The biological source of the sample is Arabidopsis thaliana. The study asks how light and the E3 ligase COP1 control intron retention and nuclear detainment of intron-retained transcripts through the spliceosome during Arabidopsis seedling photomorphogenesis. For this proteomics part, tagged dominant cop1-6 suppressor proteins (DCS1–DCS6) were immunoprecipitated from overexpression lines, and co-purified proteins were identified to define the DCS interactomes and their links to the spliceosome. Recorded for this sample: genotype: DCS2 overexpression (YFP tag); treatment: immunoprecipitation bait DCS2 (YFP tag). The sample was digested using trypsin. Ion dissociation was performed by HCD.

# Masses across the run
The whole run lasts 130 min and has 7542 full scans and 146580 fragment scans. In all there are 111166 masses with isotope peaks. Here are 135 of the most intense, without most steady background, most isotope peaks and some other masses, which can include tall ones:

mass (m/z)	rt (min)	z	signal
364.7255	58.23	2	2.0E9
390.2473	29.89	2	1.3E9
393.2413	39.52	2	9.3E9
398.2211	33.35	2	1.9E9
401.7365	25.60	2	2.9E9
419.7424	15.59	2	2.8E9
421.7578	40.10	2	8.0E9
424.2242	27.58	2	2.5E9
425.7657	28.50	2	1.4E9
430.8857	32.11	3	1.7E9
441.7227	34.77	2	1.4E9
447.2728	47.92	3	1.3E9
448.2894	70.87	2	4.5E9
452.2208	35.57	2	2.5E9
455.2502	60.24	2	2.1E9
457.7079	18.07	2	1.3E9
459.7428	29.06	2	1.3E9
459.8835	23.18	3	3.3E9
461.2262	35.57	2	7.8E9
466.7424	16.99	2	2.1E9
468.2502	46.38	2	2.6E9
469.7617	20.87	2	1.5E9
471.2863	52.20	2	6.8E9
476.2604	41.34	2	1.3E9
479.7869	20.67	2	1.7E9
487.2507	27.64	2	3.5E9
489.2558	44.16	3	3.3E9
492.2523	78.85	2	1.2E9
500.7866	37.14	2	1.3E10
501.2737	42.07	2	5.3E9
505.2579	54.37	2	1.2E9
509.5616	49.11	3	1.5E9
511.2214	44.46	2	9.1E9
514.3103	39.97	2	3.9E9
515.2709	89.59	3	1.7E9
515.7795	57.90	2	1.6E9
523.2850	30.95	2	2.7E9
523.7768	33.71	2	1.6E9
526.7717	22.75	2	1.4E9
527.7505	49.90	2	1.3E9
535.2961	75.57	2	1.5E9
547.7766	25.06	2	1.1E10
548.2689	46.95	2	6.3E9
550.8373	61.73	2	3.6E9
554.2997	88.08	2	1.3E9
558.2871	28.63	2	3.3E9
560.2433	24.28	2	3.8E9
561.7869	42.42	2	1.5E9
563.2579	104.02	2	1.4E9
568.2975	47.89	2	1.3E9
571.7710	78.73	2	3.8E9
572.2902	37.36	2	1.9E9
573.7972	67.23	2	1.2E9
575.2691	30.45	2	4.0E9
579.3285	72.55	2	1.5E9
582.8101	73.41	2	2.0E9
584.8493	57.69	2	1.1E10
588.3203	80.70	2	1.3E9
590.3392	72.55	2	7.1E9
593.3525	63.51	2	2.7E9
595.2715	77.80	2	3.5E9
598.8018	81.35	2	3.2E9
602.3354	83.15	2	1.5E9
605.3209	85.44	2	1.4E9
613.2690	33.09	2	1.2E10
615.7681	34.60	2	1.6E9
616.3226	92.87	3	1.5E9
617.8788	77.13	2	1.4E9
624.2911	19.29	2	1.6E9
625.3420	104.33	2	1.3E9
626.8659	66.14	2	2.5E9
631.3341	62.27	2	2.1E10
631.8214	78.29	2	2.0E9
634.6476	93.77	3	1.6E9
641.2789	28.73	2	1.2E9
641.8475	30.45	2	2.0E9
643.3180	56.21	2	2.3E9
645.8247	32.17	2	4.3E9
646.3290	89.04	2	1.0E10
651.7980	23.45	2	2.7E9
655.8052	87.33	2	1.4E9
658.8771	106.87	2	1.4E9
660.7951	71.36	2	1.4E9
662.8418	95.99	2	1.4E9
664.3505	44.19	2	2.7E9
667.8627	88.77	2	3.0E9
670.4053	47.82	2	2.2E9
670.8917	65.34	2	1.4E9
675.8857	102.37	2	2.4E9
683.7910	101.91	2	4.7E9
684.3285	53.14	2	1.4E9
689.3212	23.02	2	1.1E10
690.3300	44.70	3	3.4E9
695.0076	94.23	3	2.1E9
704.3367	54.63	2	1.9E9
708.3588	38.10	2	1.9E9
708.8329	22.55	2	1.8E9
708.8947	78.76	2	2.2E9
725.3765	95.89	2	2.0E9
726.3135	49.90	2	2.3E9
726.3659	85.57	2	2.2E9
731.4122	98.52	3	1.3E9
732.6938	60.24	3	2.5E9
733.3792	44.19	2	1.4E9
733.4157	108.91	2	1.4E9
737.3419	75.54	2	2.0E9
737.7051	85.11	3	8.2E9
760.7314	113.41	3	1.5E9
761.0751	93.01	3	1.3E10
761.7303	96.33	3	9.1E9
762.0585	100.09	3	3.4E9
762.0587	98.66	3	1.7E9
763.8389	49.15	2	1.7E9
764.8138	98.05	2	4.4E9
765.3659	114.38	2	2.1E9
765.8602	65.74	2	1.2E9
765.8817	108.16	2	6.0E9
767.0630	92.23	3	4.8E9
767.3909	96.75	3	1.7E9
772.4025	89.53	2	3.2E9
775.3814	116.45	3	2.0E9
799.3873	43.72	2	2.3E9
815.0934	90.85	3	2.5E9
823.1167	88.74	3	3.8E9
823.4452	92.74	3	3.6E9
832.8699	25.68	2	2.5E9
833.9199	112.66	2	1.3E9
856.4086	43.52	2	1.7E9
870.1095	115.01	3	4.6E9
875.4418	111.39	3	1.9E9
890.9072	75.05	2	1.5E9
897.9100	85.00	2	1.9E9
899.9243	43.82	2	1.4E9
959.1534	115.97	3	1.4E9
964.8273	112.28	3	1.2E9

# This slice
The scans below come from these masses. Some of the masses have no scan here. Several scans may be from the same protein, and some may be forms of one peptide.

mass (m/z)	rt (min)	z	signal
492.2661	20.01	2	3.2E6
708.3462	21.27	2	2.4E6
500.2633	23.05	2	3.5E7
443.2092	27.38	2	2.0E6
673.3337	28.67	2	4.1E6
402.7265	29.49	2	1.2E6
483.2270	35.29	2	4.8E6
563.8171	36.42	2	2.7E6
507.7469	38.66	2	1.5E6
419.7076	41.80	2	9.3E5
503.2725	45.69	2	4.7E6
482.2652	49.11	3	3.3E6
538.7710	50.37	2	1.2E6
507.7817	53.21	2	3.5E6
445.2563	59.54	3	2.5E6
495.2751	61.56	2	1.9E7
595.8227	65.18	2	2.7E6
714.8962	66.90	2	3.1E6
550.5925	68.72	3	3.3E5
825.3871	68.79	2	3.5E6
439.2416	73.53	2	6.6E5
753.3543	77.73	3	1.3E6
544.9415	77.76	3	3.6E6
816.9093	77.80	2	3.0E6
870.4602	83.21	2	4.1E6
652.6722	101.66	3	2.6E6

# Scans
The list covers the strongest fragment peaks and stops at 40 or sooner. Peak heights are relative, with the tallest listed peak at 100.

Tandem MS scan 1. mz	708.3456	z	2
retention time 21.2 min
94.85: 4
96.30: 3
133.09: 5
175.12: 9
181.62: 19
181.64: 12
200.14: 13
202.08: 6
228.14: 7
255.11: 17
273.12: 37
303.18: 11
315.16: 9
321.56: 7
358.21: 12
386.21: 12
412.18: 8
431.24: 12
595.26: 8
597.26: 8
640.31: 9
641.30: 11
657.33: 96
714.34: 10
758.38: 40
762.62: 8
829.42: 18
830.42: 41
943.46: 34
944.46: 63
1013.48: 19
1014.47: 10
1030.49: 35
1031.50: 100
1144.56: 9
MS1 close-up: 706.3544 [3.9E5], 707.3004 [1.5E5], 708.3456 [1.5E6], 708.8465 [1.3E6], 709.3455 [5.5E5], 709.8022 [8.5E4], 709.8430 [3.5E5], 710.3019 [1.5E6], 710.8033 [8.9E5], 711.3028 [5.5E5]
Candidate: ASNLSNATPEQQR
Confidence in the match: 99%
Protein: Polyadenylate-binding protein 2 (PAB2, P42731)
Assignments: y1 (175.12), int. NL-CO (200.14), int. SN (202.08), int. NL (228.14), b3-H2O (255.11), b3 (273.12), y2 (303.18), int. SNL (315.16), a4 (358.21), b4 (386.21), y3 (431.24), b7-H2O (640.31), y5 (657.33), y6 (758.38), y7 (829.42), y8 (943.46), y9 (1030.49)

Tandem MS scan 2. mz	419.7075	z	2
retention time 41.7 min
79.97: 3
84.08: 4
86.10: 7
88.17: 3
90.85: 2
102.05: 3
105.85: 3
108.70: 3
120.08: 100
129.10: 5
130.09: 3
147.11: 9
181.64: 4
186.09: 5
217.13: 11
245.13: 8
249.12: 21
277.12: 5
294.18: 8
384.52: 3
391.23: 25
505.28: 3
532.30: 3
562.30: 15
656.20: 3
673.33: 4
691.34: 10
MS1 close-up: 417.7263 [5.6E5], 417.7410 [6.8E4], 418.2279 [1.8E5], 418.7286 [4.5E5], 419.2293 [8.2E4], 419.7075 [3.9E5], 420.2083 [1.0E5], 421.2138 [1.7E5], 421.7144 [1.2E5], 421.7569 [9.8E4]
Candidate: FEGNPFK
Confidence in the match: 99%
Protein: At1g05205 (At1g05205, Q8LG56)
Assignments: imm K-NH3 (84.08), imm E (102.05), imm F (120.08), y1-H2O (129.10), y1-NH3 (130.09), y1 (147.11), int. PF-CO (217.13), int. PF (245.13), a2 (249.12), b2 (277.12), y2 (294.18), y3 (391.23), y4 (505.28), y5 (562.30), y6-H2O (673.33), y6 (691.34)

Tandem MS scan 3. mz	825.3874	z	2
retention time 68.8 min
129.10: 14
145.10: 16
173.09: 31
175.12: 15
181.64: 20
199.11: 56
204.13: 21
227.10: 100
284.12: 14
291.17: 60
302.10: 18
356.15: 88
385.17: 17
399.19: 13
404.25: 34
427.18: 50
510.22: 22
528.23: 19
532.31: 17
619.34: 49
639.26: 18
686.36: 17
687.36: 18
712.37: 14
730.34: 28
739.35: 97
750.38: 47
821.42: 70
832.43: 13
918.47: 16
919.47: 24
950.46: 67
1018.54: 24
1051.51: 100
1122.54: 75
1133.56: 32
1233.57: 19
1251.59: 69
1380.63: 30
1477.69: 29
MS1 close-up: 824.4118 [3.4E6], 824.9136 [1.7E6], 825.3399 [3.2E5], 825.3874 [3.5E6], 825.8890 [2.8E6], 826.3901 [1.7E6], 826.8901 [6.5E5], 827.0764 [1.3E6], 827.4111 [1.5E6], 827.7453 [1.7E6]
Candidate: ATPEEATEAMSQLSGK
Confidence in the match: 99%
Protein: Polyadenylate-binding protein 2 (PAB2, P42731)
Assignments: y1-H2O (129.10), a2 (145.10), b2 (173.09), int. TP (199.11), y2 (204.13), int. PE (227.10), y3 (291.17), int. PEE (356.15), b4 (399.19), y4 (404.25), int. PEEA (427.18), b5-H2O (510.22), b5 (528.23), y5 (532.31), y6 (619.34), y14-H2O++ (730.34), y14++ (739.35), y7 (750.38), y8 (821.42), y9 (950.46), y10 (1051.51), y11 (1122.54), y12-H2O (1233.57), y12 (1251.59), y13 (1380.63), y14 (1477.69)

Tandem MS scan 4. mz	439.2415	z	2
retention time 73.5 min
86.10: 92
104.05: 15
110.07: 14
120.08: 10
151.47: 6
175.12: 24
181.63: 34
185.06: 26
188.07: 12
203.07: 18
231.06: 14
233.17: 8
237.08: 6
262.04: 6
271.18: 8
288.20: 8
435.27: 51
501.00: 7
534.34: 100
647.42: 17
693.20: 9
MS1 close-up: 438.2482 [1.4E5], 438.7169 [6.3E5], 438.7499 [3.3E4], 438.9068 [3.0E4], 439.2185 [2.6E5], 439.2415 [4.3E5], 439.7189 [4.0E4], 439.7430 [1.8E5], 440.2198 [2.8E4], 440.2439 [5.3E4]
Candidate: DDIVFLR
Confidence in the match: 99%
Protein: Protein PAT1 homolog 2 (PAT1H2, Q94C98) (or a close relative)
Assignments: imm L/I (86.10), imm F (120.08), y1 (175.12), a2 (203.07), b2 (231.06), y2-NH3 (271.18), y2 (288.20), y3 (435.27), y4 (534.34), y5 (647.42)

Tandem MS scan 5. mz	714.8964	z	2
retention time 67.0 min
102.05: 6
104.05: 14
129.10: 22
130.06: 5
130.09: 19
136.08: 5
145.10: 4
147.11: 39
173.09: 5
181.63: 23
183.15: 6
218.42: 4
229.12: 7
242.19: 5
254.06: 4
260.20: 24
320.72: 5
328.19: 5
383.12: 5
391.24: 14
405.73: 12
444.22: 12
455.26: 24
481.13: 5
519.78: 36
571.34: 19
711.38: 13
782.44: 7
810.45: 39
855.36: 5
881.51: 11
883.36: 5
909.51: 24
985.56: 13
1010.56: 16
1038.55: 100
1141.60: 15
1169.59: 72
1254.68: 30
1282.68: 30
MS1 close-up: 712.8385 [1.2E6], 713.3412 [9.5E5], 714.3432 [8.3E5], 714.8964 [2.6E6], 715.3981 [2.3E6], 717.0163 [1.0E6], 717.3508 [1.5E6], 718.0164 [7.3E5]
Candidate: TADRPGLVVEMIK
Confidence in the match: 99%
Protein: ACT domain-containing protein ACR12 (ACR12, Q9LZ23)
Assignments: imm E (102.05), imm M (104.05), y1-H2O (129.10), y1-NH3 (130.09), a2 (145.10), y1 (147.11), b2 (173.09), int. VE (229.12), y2-H2O (242.19), y2 (260.20), y3 (391.24), b8++ (405.73), b4 (444.22), b9++ (455.26), b10++ (519.78), y10++ (571.34), b7 (711.38), a8 (782.44), b8 (810.45), b9 (909.51), y9 (985.56), a10 (1010.56), b10 (1038.55), a11 (1141.60), b11 (1169.59), a12 (1254.68), b12 (1282.68)

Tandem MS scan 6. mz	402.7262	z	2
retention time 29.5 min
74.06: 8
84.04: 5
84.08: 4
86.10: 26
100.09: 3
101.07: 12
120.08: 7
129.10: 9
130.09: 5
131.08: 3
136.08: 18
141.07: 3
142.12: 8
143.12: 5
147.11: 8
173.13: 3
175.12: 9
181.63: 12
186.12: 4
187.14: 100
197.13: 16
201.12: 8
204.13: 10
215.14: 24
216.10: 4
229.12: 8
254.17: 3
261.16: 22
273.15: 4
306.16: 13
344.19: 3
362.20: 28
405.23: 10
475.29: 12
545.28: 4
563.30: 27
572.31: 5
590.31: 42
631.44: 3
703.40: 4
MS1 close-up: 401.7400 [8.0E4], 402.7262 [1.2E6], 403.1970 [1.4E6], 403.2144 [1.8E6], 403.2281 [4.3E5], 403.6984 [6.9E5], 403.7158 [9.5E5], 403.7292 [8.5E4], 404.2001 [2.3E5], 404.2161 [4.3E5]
Candidate: TIDLTGGK
Confidence in the match: 99%
Protein: ER membrane protein complex subunit 2 (AT9943_LOCUS10125, A0A7G2EFN1)
Assignments: a1 (74.06), imm K-NH3 (84.08), imm L/I (86.10), y1-H2O (129.10), y1-NH3 (130.09), y1 (147.11), y2-H2O (186.12), a2 (187.14), b2-H2O (197.13), int. ID-CO (201.12), y2 (204.13), b2 (215.14), int. TGG (216.10), int. ID (229.12), y3 (261.16), y4-H2O (344.19), y4 (362.20), y5 (475.29), y6-H2O (572.31), y6 (590.31), y7 (703.40)

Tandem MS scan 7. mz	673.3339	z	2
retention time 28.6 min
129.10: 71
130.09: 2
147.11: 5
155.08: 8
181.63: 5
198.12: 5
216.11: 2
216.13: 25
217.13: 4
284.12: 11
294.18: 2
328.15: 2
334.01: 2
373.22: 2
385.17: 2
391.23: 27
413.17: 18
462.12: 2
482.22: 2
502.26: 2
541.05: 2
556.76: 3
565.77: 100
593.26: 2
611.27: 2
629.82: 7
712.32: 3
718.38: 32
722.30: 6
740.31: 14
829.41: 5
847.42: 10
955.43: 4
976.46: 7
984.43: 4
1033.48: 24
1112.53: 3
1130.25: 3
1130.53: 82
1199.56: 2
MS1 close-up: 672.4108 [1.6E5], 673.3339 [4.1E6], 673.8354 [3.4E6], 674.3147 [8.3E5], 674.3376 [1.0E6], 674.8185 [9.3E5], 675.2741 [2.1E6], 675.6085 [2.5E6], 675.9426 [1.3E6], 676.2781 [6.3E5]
Candidate: SKPGEEPTEPFK
Confidence in the match: 99%
Protein: At1g05205 (At1g05205, Q8LG56)
Assignments: y1-H2O (129.10), y1-NH3 (130.09), y1 (147.11), int. PG (155.08), b2-H2O (198.12), b2 (216.13), int. PGE (284.12), y2 (294.18), y3-H2O (373.22), y3 (391.23), int. PGEE (413.17), b5-NH3 (482.22), y4-H2O (502.26), y10-H2O++ (556.76), y10++ (565.77), b6-NH3 (611.27), y11++ (629.82), y6 (718.38), y7-H2O (829.41), y7 (847.42), b9 (955.43), y8 (976.46), y9 (1033.48), y10-H2O (1112.53), y10 (1130.53), b11 (1199.56)

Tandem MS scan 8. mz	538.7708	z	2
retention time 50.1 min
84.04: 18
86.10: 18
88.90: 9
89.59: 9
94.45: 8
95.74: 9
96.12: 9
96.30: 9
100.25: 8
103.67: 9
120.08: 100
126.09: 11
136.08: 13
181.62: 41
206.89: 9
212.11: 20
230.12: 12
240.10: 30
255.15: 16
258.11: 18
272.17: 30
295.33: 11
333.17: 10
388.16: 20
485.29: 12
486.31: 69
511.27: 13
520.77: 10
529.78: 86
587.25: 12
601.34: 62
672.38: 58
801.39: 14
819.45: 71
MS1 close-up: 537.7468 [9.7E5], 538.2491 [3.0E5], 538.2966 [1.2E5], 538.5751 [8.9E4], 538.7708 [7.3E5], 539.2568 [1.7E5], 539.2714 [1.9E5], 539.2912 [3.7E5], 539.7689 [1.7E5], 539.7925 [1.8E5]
Candidate: QEFADTLPR
Confidence in the match: 99%
Protein: Cytochrome c biogenesis protein CCS1, chloroplastic (CCS1, Q9XIA4)
Assignments: imm E-H2O (84.04), imm L/I (86.10), imm F (120.08), a2 (230.12), b2-H2O (240.10), y2-NH3 (255.15), b2 (258.11), y2 (272.17), b3-NH3 (388.16), y4 (486.31), parent-H2O++ (529.78), y5 (601.34), y6 (672.38), y7 (819.45)

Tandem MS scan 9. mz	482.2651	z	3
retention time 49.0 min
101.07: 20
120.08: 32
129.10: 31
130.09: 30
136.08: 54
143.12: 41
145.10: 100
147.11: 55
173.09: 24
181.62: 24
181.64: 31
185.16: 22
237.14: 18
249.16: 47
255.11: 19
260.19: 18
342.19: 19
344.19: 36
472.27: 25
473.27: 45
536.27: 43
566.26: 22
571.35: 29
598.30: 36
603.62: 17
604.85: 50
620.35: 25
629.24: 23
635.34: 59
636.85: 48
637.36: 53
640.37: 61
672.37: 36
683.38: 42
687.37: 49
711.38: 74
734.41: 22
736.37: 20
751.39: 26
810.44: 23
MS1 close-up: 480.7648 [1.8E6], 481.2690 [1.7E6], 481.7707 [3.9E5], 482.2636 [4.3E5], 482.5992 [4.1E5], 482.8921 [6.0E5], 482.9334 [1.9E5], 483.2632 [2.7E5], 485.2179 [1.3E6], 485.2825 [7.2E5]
Compared with scan 5, this peptide measures about 16.00 Da heavier. The peaks in common include scan 5's b2, b7, b8, y1 and y2.
Candidate: TADRPGLVVEM(+15.99)IK
Confidence in the match: 99%
Protein: ACT domain-containing protein ACR12 (ACR12, Q9LZ23)
Assignments: y1-H2O (129.10), y1-NH3 (130.09), a2 (145.10), y1 (147.11), b2 (173.09), y2 (260.19), y4-CH4SO (472.27), y4 (536.27), b6 (598.30), y11-CH4SO++ (604.85), y5 (635.34), y11++ (636.85), y11++ isotope (637.36), y12-CH4SO++ (640.37), y12++ (672.37), a7 (683.38), b7 (711.38), y6 (734.41), b8 (810.44)

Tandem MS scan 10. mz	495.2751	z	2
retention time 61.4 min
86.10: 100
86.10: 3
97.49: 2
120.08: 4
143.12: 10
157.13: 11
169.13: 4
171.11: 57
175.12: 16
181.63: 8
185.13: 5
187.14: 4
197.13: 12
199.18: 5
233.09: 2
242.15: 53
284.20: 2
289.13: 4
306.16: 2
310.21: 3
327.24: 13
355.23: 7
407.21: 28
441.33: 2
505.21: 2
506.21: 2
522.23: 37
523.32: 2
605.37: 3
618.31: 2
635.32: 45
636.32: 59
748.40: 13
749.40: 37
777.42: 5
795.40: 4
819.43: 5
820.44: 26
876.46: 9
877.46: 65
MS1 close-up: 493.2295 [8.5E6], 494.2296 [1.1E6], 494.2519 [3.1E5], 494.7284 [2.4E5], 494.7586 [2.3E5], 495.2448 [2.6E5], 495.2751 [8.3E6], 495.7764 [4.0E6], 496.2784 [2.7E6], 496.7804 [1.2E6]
Candidate: LGALIDTMR
Confidence in the match: 99%
Protein: ACT domain-containing protein ACR12 (ACR12, Q9LZ23)
Assignments: imm L/I (86.10), a2 (143.12), int. AL-CO (157.13), b2 (171.11), y1 (175.12), int. AL (185.13), int. TM (233.09), b3 (242.15), y2-NH3 (289.13), y2 (306.16), a4 (327.24), b4 (355.23), y3 (407.21), y4-NH3 (505.21), y4 (522.23), y5 (635.32), y6 (748.40), y7 (819.43), y8 (876.46)

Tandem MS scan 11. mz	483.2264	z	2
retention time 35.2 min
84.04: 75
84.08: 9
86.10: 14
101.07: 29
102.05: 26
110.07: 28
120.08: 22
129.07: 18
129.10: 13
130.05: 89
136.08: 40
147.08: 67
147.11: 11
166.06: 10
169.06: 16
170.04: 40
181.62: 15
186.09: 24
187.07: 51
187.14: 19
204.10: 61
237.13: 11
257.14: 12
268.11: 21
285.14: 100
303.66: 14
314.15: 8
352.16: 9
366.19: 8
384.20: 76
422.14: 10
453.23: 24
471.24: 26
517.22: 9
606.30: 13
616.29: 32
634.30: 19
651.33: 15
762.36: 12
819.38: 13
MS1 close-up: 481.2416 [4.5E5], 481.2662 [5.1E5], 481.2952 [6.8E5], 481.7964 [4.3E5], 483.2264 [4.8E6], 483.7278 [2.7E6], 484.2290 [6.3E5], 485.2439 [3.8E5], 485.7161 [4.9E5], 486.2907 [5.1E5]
Candidate: FHVSYQGQ
Confidence in the match: 99%
Protein: ACT domain-containing protein ACR12 (ACR12, Q9LZ23)
Assignments: imm Q-NH3 (84.04), imm Q (101.07), imm H (110.07), imm F (120.08), y1-H2O (129.07), y1-NH3 (130.05), imm Y (136.08), y1 (147.08), y2-H2O (186.09), y2-NH3 (187.07), y2 (204.10), int. HV (237.13), a2 (257.14), b2 (285.14), y3-H2O (314.15), b3-H2O (366.19), b3 (384.20), b4-H2O (453.23), b4 (471.24), a5 (606.30), b5-H2O (616.29), b5 (634.30), b6 (762.36), b7 (819.38)

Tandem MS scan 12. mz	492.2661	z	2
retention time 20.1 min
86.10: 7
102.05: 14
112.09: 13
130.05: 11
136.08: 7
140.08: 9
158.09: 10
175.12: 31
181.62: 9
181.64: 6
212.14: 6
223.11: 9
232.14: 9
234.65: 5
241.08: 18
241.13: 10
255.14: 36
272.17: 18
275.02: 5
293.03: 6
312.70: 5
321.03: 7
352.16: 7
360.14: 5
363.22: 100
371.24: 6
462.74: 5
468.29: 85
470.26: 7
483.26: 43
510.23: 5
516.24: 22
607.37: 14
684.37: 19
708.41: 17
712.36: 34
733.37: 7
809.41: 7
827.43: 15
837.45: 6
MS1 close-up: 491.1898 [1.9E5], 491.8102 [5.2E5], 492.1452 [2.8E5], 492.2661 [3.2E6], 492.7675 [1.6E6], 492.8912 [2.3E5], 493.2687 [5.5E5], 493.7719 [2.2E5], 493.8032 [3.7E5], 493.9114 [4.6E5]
Candidate: (+42.01)-SETRPVPR
Confidence in the match: 99%
Protein: At1g05205 (At1g05205, Q8LG56)
Assignments: a1 (102.05), imm R-NH3 (112.09), b1 (130.05), y1-NH3 (158.09), y1 (175.12), y4++ (234.65), b2-H2O (241.08), y2-NH3 (255.14), y2 (272.17), y5++ (312.70), b3 (360.14), y6++ (363.22), y3 (371.24), y4 (468.29), parent-H2O++ (483.26), b4 (516.24), y5-NH3 (607.37), a6 (684.37), y6-NH3 (708.41), b6 (712.36), b7 (809.41)

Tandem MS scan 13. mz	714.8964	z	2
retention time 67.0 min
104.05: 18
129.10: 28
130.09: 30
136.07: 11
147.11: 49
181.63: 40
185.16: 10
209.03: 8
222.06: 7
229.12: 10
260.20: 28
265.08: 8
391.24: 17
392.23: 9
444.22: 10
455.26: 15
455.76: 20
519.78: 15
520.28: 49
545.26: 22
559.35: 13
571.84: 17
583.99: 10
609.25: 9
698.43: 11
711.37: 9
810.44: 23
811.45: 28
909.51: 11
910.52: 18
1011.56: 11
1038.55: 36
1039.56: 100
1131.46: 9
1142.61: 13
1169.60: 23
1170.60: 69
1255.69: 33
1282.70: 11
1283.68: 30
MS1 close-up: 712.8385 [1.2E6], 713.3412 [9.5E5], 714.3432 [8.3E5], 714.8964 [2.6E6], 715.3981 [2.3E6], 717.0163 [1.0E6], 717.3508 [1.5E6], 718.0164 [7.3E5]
Same precursor as scan 5 and at about the same time. The peaks in common include that scan's b9++, b10, b10++, b11, b12, y1, y2 and y3.
Candidate: TADRPGLVVEMIK
Confidence in the match: 99%
Protein: ACT domain-containing protein ACR12 (ACR12, Q9LZ23)
Assignments: imm M (104.05), y1-H2O (129.10), y1-NH3 (130.09), y1 (147.11), y2 (260.20), y3 (391.24), b4 (444.22), b9++ (455.26), b10++ (519.78), y4 (520.28), b7 (711.37), b8 (810.44), b9 (909.51), b10 (1038.55), b11 (1169.60), b12 (1282.70)

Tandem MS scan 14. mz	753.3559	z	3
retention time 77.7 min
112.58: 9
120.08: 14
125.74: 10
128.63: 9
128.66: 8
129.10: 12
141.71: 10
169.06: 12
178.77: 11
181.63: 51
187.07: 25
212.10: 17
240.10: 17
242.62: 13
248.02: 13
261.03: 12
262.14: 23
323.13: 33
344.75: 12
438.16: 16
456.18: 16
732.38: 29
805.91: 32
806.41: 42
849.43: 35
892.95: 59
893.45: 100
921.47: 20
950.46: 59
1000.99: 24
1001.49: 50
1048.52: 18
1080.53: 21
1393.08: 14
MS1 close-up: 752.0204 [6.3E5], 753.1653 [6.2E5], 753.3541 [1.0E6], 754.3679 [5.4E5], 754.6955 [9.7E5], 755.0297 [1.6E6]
Candidate: EGATDSSFSAIRDPTQFSVDK
Confidence in the match: 90%
Protein: Transducin/WD40 repeat-like superfamily protein (At2g37160, F4IQ10)
Assignments: imm F (120.08), b2-H2O (169.06), b2 (187.07), b3-H2O (240.10), y2 (262.14), b5-H2O (456.18), y13++ (732.38), y14++ (805.91), y7-H2O (806.41), y15++ (849.43), y16++ (892.95), y16++ isotope (893.45), y8 (921.47), y17++ (950.46), y18++ (1000.99), y18++ isotope (1001.49)

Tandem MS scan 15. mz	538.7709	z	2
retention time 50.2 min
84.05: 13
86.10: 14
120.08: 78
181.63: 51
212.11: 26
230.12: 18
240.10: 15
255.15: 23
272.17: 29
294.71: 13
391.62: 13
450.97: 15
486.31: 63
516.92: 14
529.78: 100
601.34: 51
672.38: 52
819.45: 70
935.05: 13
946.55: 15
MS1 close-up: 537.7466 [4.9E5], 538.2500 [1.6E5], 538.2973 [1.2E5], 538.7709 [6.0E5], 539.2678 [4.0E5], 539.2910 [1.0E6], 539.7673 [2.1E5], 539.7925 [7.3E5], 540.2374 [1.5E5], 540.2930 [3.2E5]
The same precursor as scan 8 and at about the same time. Recurring here: scan 8's y2, y4, y5, y6 and y7.
Candidate: QEFADTLPR
Confidence in the match: 99%
Protein: Cytochrome c biogenesis protein CCS1, chloroplastic (CCS1, Q9XIA4)
Assignments: imm E-H2O (84.05), imm L/I (86.10), imm F (120.08), a2 (230.12), b2-H2O (240.10), y2-NH3 (255.15), y2 (272.17), y4 (486.31), parent-H2O++ (529.78), y5 (601.34), y6 (672.38), y7 (819.45)

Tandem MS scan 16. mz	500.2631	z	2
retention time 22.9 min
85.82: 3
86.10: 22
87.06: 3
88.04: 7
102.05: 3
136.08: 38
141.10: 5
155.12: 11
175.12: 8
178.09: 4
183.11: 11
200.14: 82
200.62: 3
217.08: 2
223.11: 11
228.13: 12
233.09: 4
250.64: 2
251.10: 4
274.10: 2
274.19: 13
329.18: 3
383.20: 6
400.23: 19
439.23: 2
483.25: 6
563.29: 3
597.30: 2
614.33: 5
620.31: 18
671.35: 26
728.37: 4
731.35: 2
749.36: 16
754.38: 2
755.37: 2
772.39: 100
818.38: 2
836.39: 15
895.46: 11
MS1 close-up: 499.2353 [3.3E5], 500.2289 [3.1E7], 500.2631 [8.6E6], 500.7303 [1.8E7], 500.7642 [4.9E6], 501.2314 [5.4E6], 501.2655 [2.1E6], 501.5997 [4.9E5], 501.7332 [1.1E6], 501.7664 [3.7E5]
Candidate: NITGNPEVR
Confidence in the match: 99%
Protein: B12D protein (AXX17_At3g42170, A0A178V7L9)
Assignments: imm L/I (86.10), a1 (87.06), imm E (102.05), y1 (175.12), a2 (200.14), b2 (228.13), y4++ (250.64), y2 (274.19), b3 (329.18), y4-NH3 (483.25), b6 (597.30), y5 (614.33), y6 (671.35), y7-H2O (754.38), y7-NH3 (755.37), y7 (772.39)

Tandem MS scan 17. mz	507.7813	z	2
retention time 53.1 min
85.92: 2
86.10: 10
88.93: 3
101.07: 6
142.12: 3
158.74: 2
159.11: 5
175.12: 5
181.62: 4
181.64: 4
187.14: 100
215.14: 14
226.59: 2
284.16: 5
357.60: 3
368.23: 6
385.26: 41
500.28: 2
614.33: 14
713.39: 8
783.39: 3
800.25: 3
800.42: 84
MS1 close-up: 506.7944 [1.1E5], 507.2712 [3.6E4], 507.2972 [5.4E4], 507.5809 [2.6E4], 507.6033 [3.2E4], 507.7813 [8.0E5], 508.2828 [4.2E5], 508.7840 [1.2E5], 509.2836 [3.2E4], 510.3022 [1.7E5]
Candidate: TISVNDPLR
Confidence in the match: 99%
Protein: Cytochrome c biogenesis protein CCS1, chloroplastic (CCS1, Q9XIA4)
Assignments: imm L/I (86.10), y1 (175.12), a2 (187.14), b2 (215.14), b3-H2O (284.16), y3-NH3 (368.23), y3 (385.26), y4 (500.28), y5 (614.33), y6 (713.39), y7 (800.42)

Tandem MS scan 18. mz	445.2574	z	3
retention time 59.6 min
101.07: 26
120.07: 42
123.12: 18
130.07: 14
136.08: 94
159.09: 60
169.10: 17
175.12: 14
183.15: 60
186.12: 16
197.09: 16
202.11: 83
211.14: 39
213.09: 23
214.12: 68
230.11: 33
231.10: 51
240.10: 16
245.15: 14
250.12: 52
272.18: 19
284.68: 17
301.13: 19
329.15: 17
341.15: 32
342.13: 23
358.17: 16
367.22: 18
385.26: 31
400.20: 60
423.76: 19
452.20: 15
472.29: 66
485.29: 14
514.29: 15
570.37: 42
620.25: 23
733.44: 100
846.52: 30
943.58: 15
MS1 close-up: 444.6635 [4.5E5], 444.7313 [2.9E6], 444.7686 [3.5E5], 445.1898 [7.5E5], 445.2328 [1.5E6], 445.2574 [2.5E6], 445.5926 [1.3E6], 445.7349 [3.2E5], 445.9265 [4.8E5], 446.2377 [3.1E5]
Candidate: NYIPLYGKPIR
Confidence in the match: 99%
Protein: Polyadenylate-binding protein 2 (PAB2, P42731)
Assignments: imm Y (136.08), y1 (175.12), a2 (250.12), y6++ (367.22), y3 (385.26), y7++ (423.76), y8++ (472.29), y5 (570.37), y6 (733.44), y7 (846.52), y8 (943.58)

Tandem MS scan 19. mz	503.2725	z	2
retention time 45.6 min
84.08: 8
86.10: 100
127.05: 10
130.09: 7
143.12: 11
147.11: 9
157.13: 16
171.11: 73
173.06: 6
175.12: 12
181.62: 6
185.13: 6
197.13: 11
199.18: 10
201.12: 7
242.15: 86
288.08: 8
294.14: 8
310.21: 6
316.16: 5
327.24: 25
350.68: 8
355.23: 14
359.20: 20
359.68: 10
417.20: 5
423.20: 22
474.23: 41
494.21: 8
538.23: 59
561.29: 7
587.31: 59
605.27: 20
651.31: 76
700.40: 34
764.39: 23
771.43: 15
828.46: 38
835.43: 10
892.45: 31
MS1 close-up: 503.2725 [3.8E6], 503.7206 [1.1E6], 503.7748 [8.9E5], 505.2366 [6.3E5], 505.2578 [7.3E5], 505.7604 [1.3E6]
Against scan 10, this peptide measures about 15.99 Da heavier. The peaks in common include that scan's b2, b3, b4 and y1. Shifted by that mass: scan 10's y3 to 423.20, y4 to 538.23, y5 to 651.31, y6 to 764.39, y7 to 835.43.
Candidate: LGALIDTM(+15.99)R
Confidence in the match: 99%
Protein: ACT domain-containing protein ACR12 (ACR12, Q9LZ23)
Assignments: imm L/I (86.10), a2 (143.12), int. AL-CO (157.13), b2 (171.11), y1 (175.12), int. AL (185.13), b3 (242.15), a4 (327.24), b4 (355.23), y3-CH4SO (359.20), y3 (423.20), y4-CH4SO (474.23), y4 (538.23), y5-CH4SO (587.31), y5 (651.31), y6-CH4SO (700.40), y6 (764.39), y7-CH4SO (771.43), y8-CH4SO (828.46), y7 (835.43), y8 (892.45)

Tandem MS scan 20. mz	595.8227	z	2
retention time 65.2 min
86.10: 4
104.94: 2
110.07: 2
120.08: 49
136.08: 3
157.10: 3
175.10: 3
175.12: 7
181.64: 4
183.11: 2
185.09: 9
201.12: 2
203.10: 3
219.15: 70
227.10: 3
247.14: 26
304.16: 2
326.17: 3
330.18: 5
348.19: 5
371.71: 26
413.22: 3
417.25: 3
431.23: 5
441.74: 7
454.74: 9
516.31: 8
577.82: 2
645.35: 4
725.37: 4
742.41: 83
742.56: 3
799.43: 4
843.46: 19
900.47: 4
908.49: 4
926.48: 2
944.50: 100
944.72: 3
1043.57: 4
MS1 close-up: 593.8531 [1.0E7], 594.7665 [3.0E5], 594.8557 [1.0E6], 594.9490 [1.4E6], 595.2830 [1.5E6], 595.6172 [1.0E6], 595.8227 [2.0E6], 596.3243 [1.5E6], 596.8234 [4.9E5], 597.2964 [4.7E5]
Candidate: FVTTPEVLER
Confidence in the match: 99%
Protein: COP1-interacting protein 7 (CIP7, O80386)
Assignments: imm L/I (86.10), imm F (120.08), y1 (175.12), int. VT-H2O (183.11), int. TT-H2O (185.09), int. VT (201.12), int. TT (203.10), a2 (219.15), int. PE (227.10), b2 (247.14), y2 (304.16), int. PEV (326.17), b3-H2O (330.18), b3 (348.19), y6++ (371.71), y7-H2O++ (413.22), y3 (417.25), b4-H2O (431.23), y4 (516.31), y5 (645.35), y6 (742.41), y7 (843.46), y8 (944.50), y9 (1043.57)

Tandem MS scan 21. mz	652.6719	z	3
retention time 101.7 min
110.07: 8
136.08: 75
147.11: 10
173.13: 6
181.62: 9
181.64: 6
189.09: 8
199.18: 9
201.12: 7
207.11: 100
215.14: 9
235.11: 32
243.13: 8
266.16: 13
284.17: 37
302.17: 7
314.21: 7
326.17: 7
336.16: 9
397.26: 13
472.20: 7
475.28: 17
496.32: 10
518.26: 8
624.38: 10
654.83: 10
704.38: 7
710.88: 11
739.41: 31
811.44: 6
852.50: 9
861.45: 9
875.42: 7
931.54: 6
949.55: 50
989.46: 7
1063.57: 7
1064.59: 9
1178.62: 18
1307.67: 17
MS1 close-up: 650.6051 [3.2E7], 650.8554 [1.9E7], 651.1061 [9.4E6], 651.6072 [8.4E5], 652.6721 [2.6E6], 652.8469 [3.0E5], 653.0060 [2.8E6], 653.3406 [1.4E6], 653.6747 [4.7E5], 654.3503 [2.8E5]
Candidate: AYTSLLEDNPLDQVIHK
Confidence in the match: 99%
Protein: ER membrane protein complex subunit 2 (AT9943_LOCUS10125, A0A7G2EFN1)
Assignments: imm H (110.07), imm Y (136.08), y1 (147.11), int. SL-CO (173.13), int. TS (189.09), int. SL (201.12), a2 (207.11), int. LE-CO (215.14), b2 (235.11), int. LE (243.13), y2-H2O (266.16), y2 (284.17), int. TSL (302.17), int. SLL (314.21), int. PLD (326.17), b3 (336.16), y3 (397.26), int. LEDN (472.20), y8++ (475.28), y4 (496.32), b5-H2O (518.26), y5 (624.38), y12++ (710.88), y6 (739.41), y7 (852.50), y15++ (861.45), b8-H2O (875.42), y8-H2O (931.54), y8 (949.55), b9-H2O (989.46), y10 (1178.62), y11 (1307.67)

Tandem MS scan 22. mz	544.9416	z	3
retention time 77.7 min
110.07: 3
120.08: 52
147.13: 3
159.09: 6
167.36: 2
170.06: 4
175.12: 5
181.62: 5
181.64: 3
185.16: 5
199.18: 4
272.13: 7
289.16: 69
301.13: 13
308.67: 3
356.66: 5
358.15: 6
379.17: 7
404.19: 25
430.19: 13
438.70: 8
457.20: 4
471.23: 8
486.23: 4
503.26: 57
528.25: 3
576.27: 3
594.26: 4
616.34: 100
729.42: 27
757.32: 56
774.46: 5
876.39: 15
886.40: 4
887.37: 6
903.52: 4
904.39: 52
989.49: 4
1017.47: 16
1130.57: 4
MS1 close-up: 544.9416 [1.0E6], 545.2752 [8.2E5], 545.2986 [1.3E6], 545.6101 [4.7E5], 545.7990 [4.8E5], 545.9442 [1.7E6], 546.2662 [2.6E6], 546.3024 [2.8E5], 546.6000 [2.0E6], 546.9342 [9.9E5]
Candidate: YHGLGNDFILVDNR
Confidence in the match: 99%
Protein: Diaminopimelate epimerase, chloroplastic (DAPF, Q9LFG2)
Assignments: imm H (110.07), imm F (120.08), y1 (175.12), y2-NH3 (272.13), y2 (289.16), b2 (301.13), y5++ (308.67), b3 (358.15), b7++ (379.17), y3 (404.19), b4 (471.23), y4-NH3 (486.23), y4 (503.26), y5 (616.34), y6 (729.42), b7 (757.32), a8 (876.39), b8-NH3 (887.37), b8 (904.39), b9 (1017.47), b10 (1130.57)

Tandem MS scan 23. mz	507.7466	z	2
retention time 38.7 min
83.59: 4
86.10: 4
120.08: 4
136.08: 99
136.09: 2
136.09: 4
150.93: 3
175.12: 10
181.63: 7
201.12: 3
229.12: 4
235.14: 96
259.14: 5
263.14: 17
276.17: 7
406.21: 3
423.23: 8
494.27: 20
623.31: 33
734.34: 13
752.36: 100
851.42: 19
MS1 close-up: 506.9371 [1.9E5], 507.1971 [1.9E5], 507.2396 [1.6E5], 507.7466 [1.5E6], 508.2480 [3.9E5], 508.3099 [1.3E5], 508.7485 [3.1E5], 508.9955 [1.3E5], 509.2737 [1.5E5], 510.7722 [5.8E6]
Candidate: YVEEAFTR
Confidence in the match: 99%
Protein: Non-specific phospholipase C3 (NPC3, Q9SRQ6)
Assignments: imm F (120.08), imm Y (136.08), y1 (175.12), int. VE-CO (201.12), int. VE (229.12), a2 (235.14), y2-NH3 (259.14), b2 (263.14), y2 (276.17), y3-NH3 (406.21), y3 (423.23), y4 (494.27), y5 (623.31), y6-H2O (734.34), y6 (752.36), y7 (851.42)

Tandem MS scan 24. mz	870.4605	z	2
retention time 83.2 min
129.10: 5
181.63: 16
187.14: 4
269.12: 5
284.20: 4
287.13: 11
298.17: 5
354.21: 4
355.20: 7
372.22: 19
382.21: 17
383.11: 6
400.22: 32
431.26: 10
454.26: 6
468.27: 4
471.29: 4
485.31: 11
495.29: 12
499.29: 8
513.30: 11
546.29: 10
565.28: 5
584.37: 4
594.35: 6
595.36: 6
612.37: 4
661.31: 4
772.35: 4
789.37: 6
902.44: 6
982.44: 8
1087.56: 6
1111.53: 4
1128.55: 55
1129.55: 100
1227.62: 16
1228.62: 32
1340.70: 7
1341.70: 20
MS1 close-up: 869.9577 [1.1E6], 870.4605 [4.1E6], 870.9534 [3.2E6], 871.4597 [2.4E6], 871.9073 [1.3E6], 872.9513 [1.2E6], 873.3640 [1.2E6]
Candidate: TGAGLIVPEIQDDGQVK
Confidence in the match: 99%
Protein: Diaminopimelate epimerase, chloroplastic (DAPF, Q9LFG2)
Assignments: y1-H2O (129.10), b4-H2O (269.12), int. GLI (284.20), b4 (287.13), a5 (372.22), b5-H2O (382.21), b5 (400.22), y4 (431.26), a6 (485.31), b6-H2O (495.29), b6 (513.30), y5 (546.29), a7 (584.37), b7-H2O (594.35), b7 (612.37), y6 (661.31), y7-NH3 (772.35), y7 (789.37), y10-NH3 (1111.53), y10 (1128.55), y11 (1227.62), y12 (1340.70)

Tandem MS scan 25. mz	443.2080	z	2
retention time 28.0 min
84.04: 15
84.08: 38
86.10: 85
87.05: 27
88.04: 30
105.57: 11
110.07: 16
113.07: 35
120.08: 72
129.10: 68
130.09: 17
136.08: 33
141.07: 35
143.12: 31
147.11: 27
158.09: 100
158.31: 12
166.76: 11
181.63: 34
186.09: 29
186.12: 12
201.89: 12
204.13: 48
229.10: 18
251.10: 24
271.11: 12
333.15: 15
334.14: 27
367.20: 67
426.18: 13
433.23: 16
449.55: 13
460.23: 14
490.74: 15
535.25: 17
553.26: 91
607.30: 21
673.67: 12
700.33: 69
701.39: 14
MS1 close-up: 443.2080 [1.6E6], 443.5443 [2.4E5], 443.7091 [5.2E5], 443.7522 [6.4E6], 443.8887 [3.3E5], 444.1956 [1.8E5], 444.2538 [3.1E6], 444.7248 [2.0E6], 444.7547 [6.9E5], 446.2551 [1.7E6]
Candidate: NAFGEYGK
Confidence in the match: 99%
Protein: Polyadenylate-binding protein 2 (PAB2, P42731)
Assignments: imm E-H2O (84.04), imm K-NH3 (84.08), a1 (87.05), imm F (120.08), y1-H2O (129.10), y1-NH3 (130.09), imm Y (136.08), y1 (147.11), a2 (158.09), b2 (186.09), y2-H2O (186.12), y2 (204.13), b3 (333.15), int. FGE (334.14), y3 (367.20), y5-H2O (535.25), y5 (553.26), y6 (700.33)

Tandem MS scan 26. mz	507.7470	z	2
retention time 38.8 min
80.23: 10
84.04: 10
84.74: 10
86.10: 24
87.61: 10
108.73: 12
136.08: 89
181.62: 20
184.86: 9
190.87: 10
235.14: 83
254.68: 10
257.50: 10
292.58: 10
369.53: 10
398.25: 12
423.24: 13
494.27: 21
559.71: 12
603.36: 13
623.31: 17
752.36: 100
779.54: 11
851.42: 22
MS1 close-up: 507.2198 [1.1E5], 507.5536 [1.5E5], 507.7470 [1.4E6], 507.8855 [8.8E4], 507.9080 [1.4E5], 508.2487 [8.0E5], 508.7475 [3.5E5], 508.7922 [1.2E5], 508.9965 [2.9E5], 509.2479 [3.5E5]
The same precursor as scan 23 and at about the same time. The peaks in common include scan 23's y3, y4, y5, y6 and y7.
Candidate: YVEEAFTR
Confidence in the match: 99%
Protein: Non-specific phospholipase C3 (NPC3, Q9SRQ6)
Assignments: imm E-H2O (84.04), imm Y (136.08), a2 (235.14), y3 (423.24), y4 (494.27), y5 (623.31), y6 (752.36), y7 (851.42)

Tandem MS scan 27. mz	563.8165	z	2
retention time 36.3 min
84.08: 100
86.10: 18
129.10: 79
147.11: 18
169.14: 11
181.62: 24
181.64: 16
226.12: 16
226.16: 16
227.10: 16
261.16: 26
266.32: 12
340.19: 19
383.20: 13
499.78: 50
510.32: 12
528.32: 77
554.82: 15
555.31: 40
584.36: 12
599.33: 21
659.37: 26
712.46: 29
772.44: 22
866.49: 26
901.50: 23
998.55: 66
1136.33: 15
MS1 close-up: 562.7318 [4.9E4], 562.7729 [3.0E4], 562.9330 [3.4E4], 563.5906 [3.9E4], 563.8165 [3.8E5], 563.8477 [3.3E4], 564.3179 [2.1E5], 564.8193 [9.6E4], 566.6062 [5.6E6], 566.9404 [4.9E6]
Candidate: KPEIMPGLNK
Confidence in the match: 99%
Protein: B12D protein (AXX17_At3g42170, A0A178V7L9)
Assignments: imm K-NH3 (84.08), imm L/I (86.10), y1-H2O (129.10), y1 (147.11), b2 (226.16), int. PE (227.10), y2 (261.16), int. PEI (340.19), y9++ (499.78), y5 (528.32), parent-H2O++ (554.82), parent-NH3++ (555.31), b5 (599.33), y6 (659.37), y7 (772.44), b8 (866.49), y8 (901.50), y9 (998.55)

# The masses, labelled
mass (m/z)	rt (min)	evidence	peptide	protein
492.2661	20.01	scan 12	(+42.01)-SETRPVPR	At1g05205 (Q8LG56)
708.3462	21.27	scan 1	ASNLSNATPEQQR	PAB2
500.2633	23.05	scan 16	NITGNPEVR	B12D protein (A0A178V7L9)
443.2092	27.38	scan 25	NAFGEYGK	PAB2
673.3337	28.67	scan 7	SKPGEEPTEPFK	At1g05205 (Q8LG56)
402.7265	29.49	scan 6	TIDLTGGK	ER membrane protein complex subunit 2 (A0A7G2EFN1)
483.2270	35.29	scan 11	FHVSYQGQ	ACR12
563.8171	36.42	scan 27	KPEIMPGLNK	B12D protein (A0A178V7L9)
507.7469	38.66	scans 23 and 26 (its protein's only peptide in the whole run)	YVEEAFTR	NPC3 (rests on one peptide)
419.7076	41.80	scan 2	FEGNPFK	At1g05205 (Q8LG56)
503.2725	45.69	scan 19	LGALIDTM(+15.99)R	ACR12
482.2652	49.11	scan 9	TADRPGLVVEM(+15.99)IK	ACR12
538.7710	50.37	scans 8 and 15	QEFADTLPR	CCS1
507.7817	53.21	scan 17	TISVNDPLR	CCS1
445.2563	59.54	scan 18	NYIPLYGKPIR	PAB2
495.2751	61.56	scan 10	LGALIDTMR	ACR12
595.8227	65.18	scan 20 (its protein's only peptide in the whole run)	FVTTPEVLER	CIP7 (rests on one peptide)
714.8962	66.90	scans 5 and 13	TADRPGLVVEMIK	ACR12
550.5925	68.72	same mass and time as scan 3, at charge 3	ATPEEATEAMSQLSGK	PAB2
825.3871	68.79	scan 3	ATPEEATEAMSQLSGK	PAB2
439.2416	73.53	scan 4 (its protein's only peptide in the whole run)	DDIVFLR	PAT1H2 (or a close relative) (rests on one peptide)
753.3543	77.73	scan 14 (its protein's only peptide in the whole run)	EGATDSSFSAIRDPTQFSVDK	Transducin/WD40 repeat-like superfamily protein (F4IQ10) (rests on one peptide)
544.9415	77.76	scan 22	YHGLGNDFILVDNR	DAPF
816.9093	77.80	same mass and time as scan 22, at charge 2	YHGLGNDFILVDNR	DAPF
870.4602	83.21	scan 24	TGAGLIVPEIQDDGQVK	DAPF
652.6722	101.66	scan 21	AYTSLLEDNPLDQVIHK	ER membrane protein complex subunit 2 (A0A7G2EFN1)

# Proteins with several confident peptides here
- Scans 1, 3, 18 and 25: 4 peptides of Polyadenylate-binding protein 2 (PAB2, P42731). These scans cover residues 98-108, 233-240, 366-381 and 544-556 of its 629 residues.
- Scans 2, 7 and 12: 3 peptides of At1g05205 (At1g05205, Q8LG56). These scans cover residues 2-9, 40-46 and 61-72 of its 91 residues.
- Scans 5, 9, 10, 11, 13 and 19: 3 peptides of ACT domain-containing protein ACR12 (ACR12, Q9LZ23). These scans cover residues 118-126, 229-241 and 266-273 of its 301 residues.
- Scans 6 and 21: 2 peptides of ER membrane protein complex subunit 2 (AT9943_LOCUS10125, A0A7G2EFN1). These scans cover residues 134-150 and 243-250 of its 317 residues.
- Scans 8, 15 and 17: 2 peptides of Cytochrome c biogenesis protein CCS1, chloroplastic (CCS1, Q9XIA4). These scans cover residues 214-222 and 351-359 of its 547 residues.
- Scans 16 and 27: 2 peptides of B12D protein (AXX17_At3g42170, A0A178V7L9). These scans cover residues 31-39 and 111-120 of its 127 residues.
- Scans 22 and 24: 2 peptides of Diaminopimelate epimerase, chloroplastic (DAPF, Q9LFG2). These scans cover residues 83-96 and 177-193 of its 362 residues.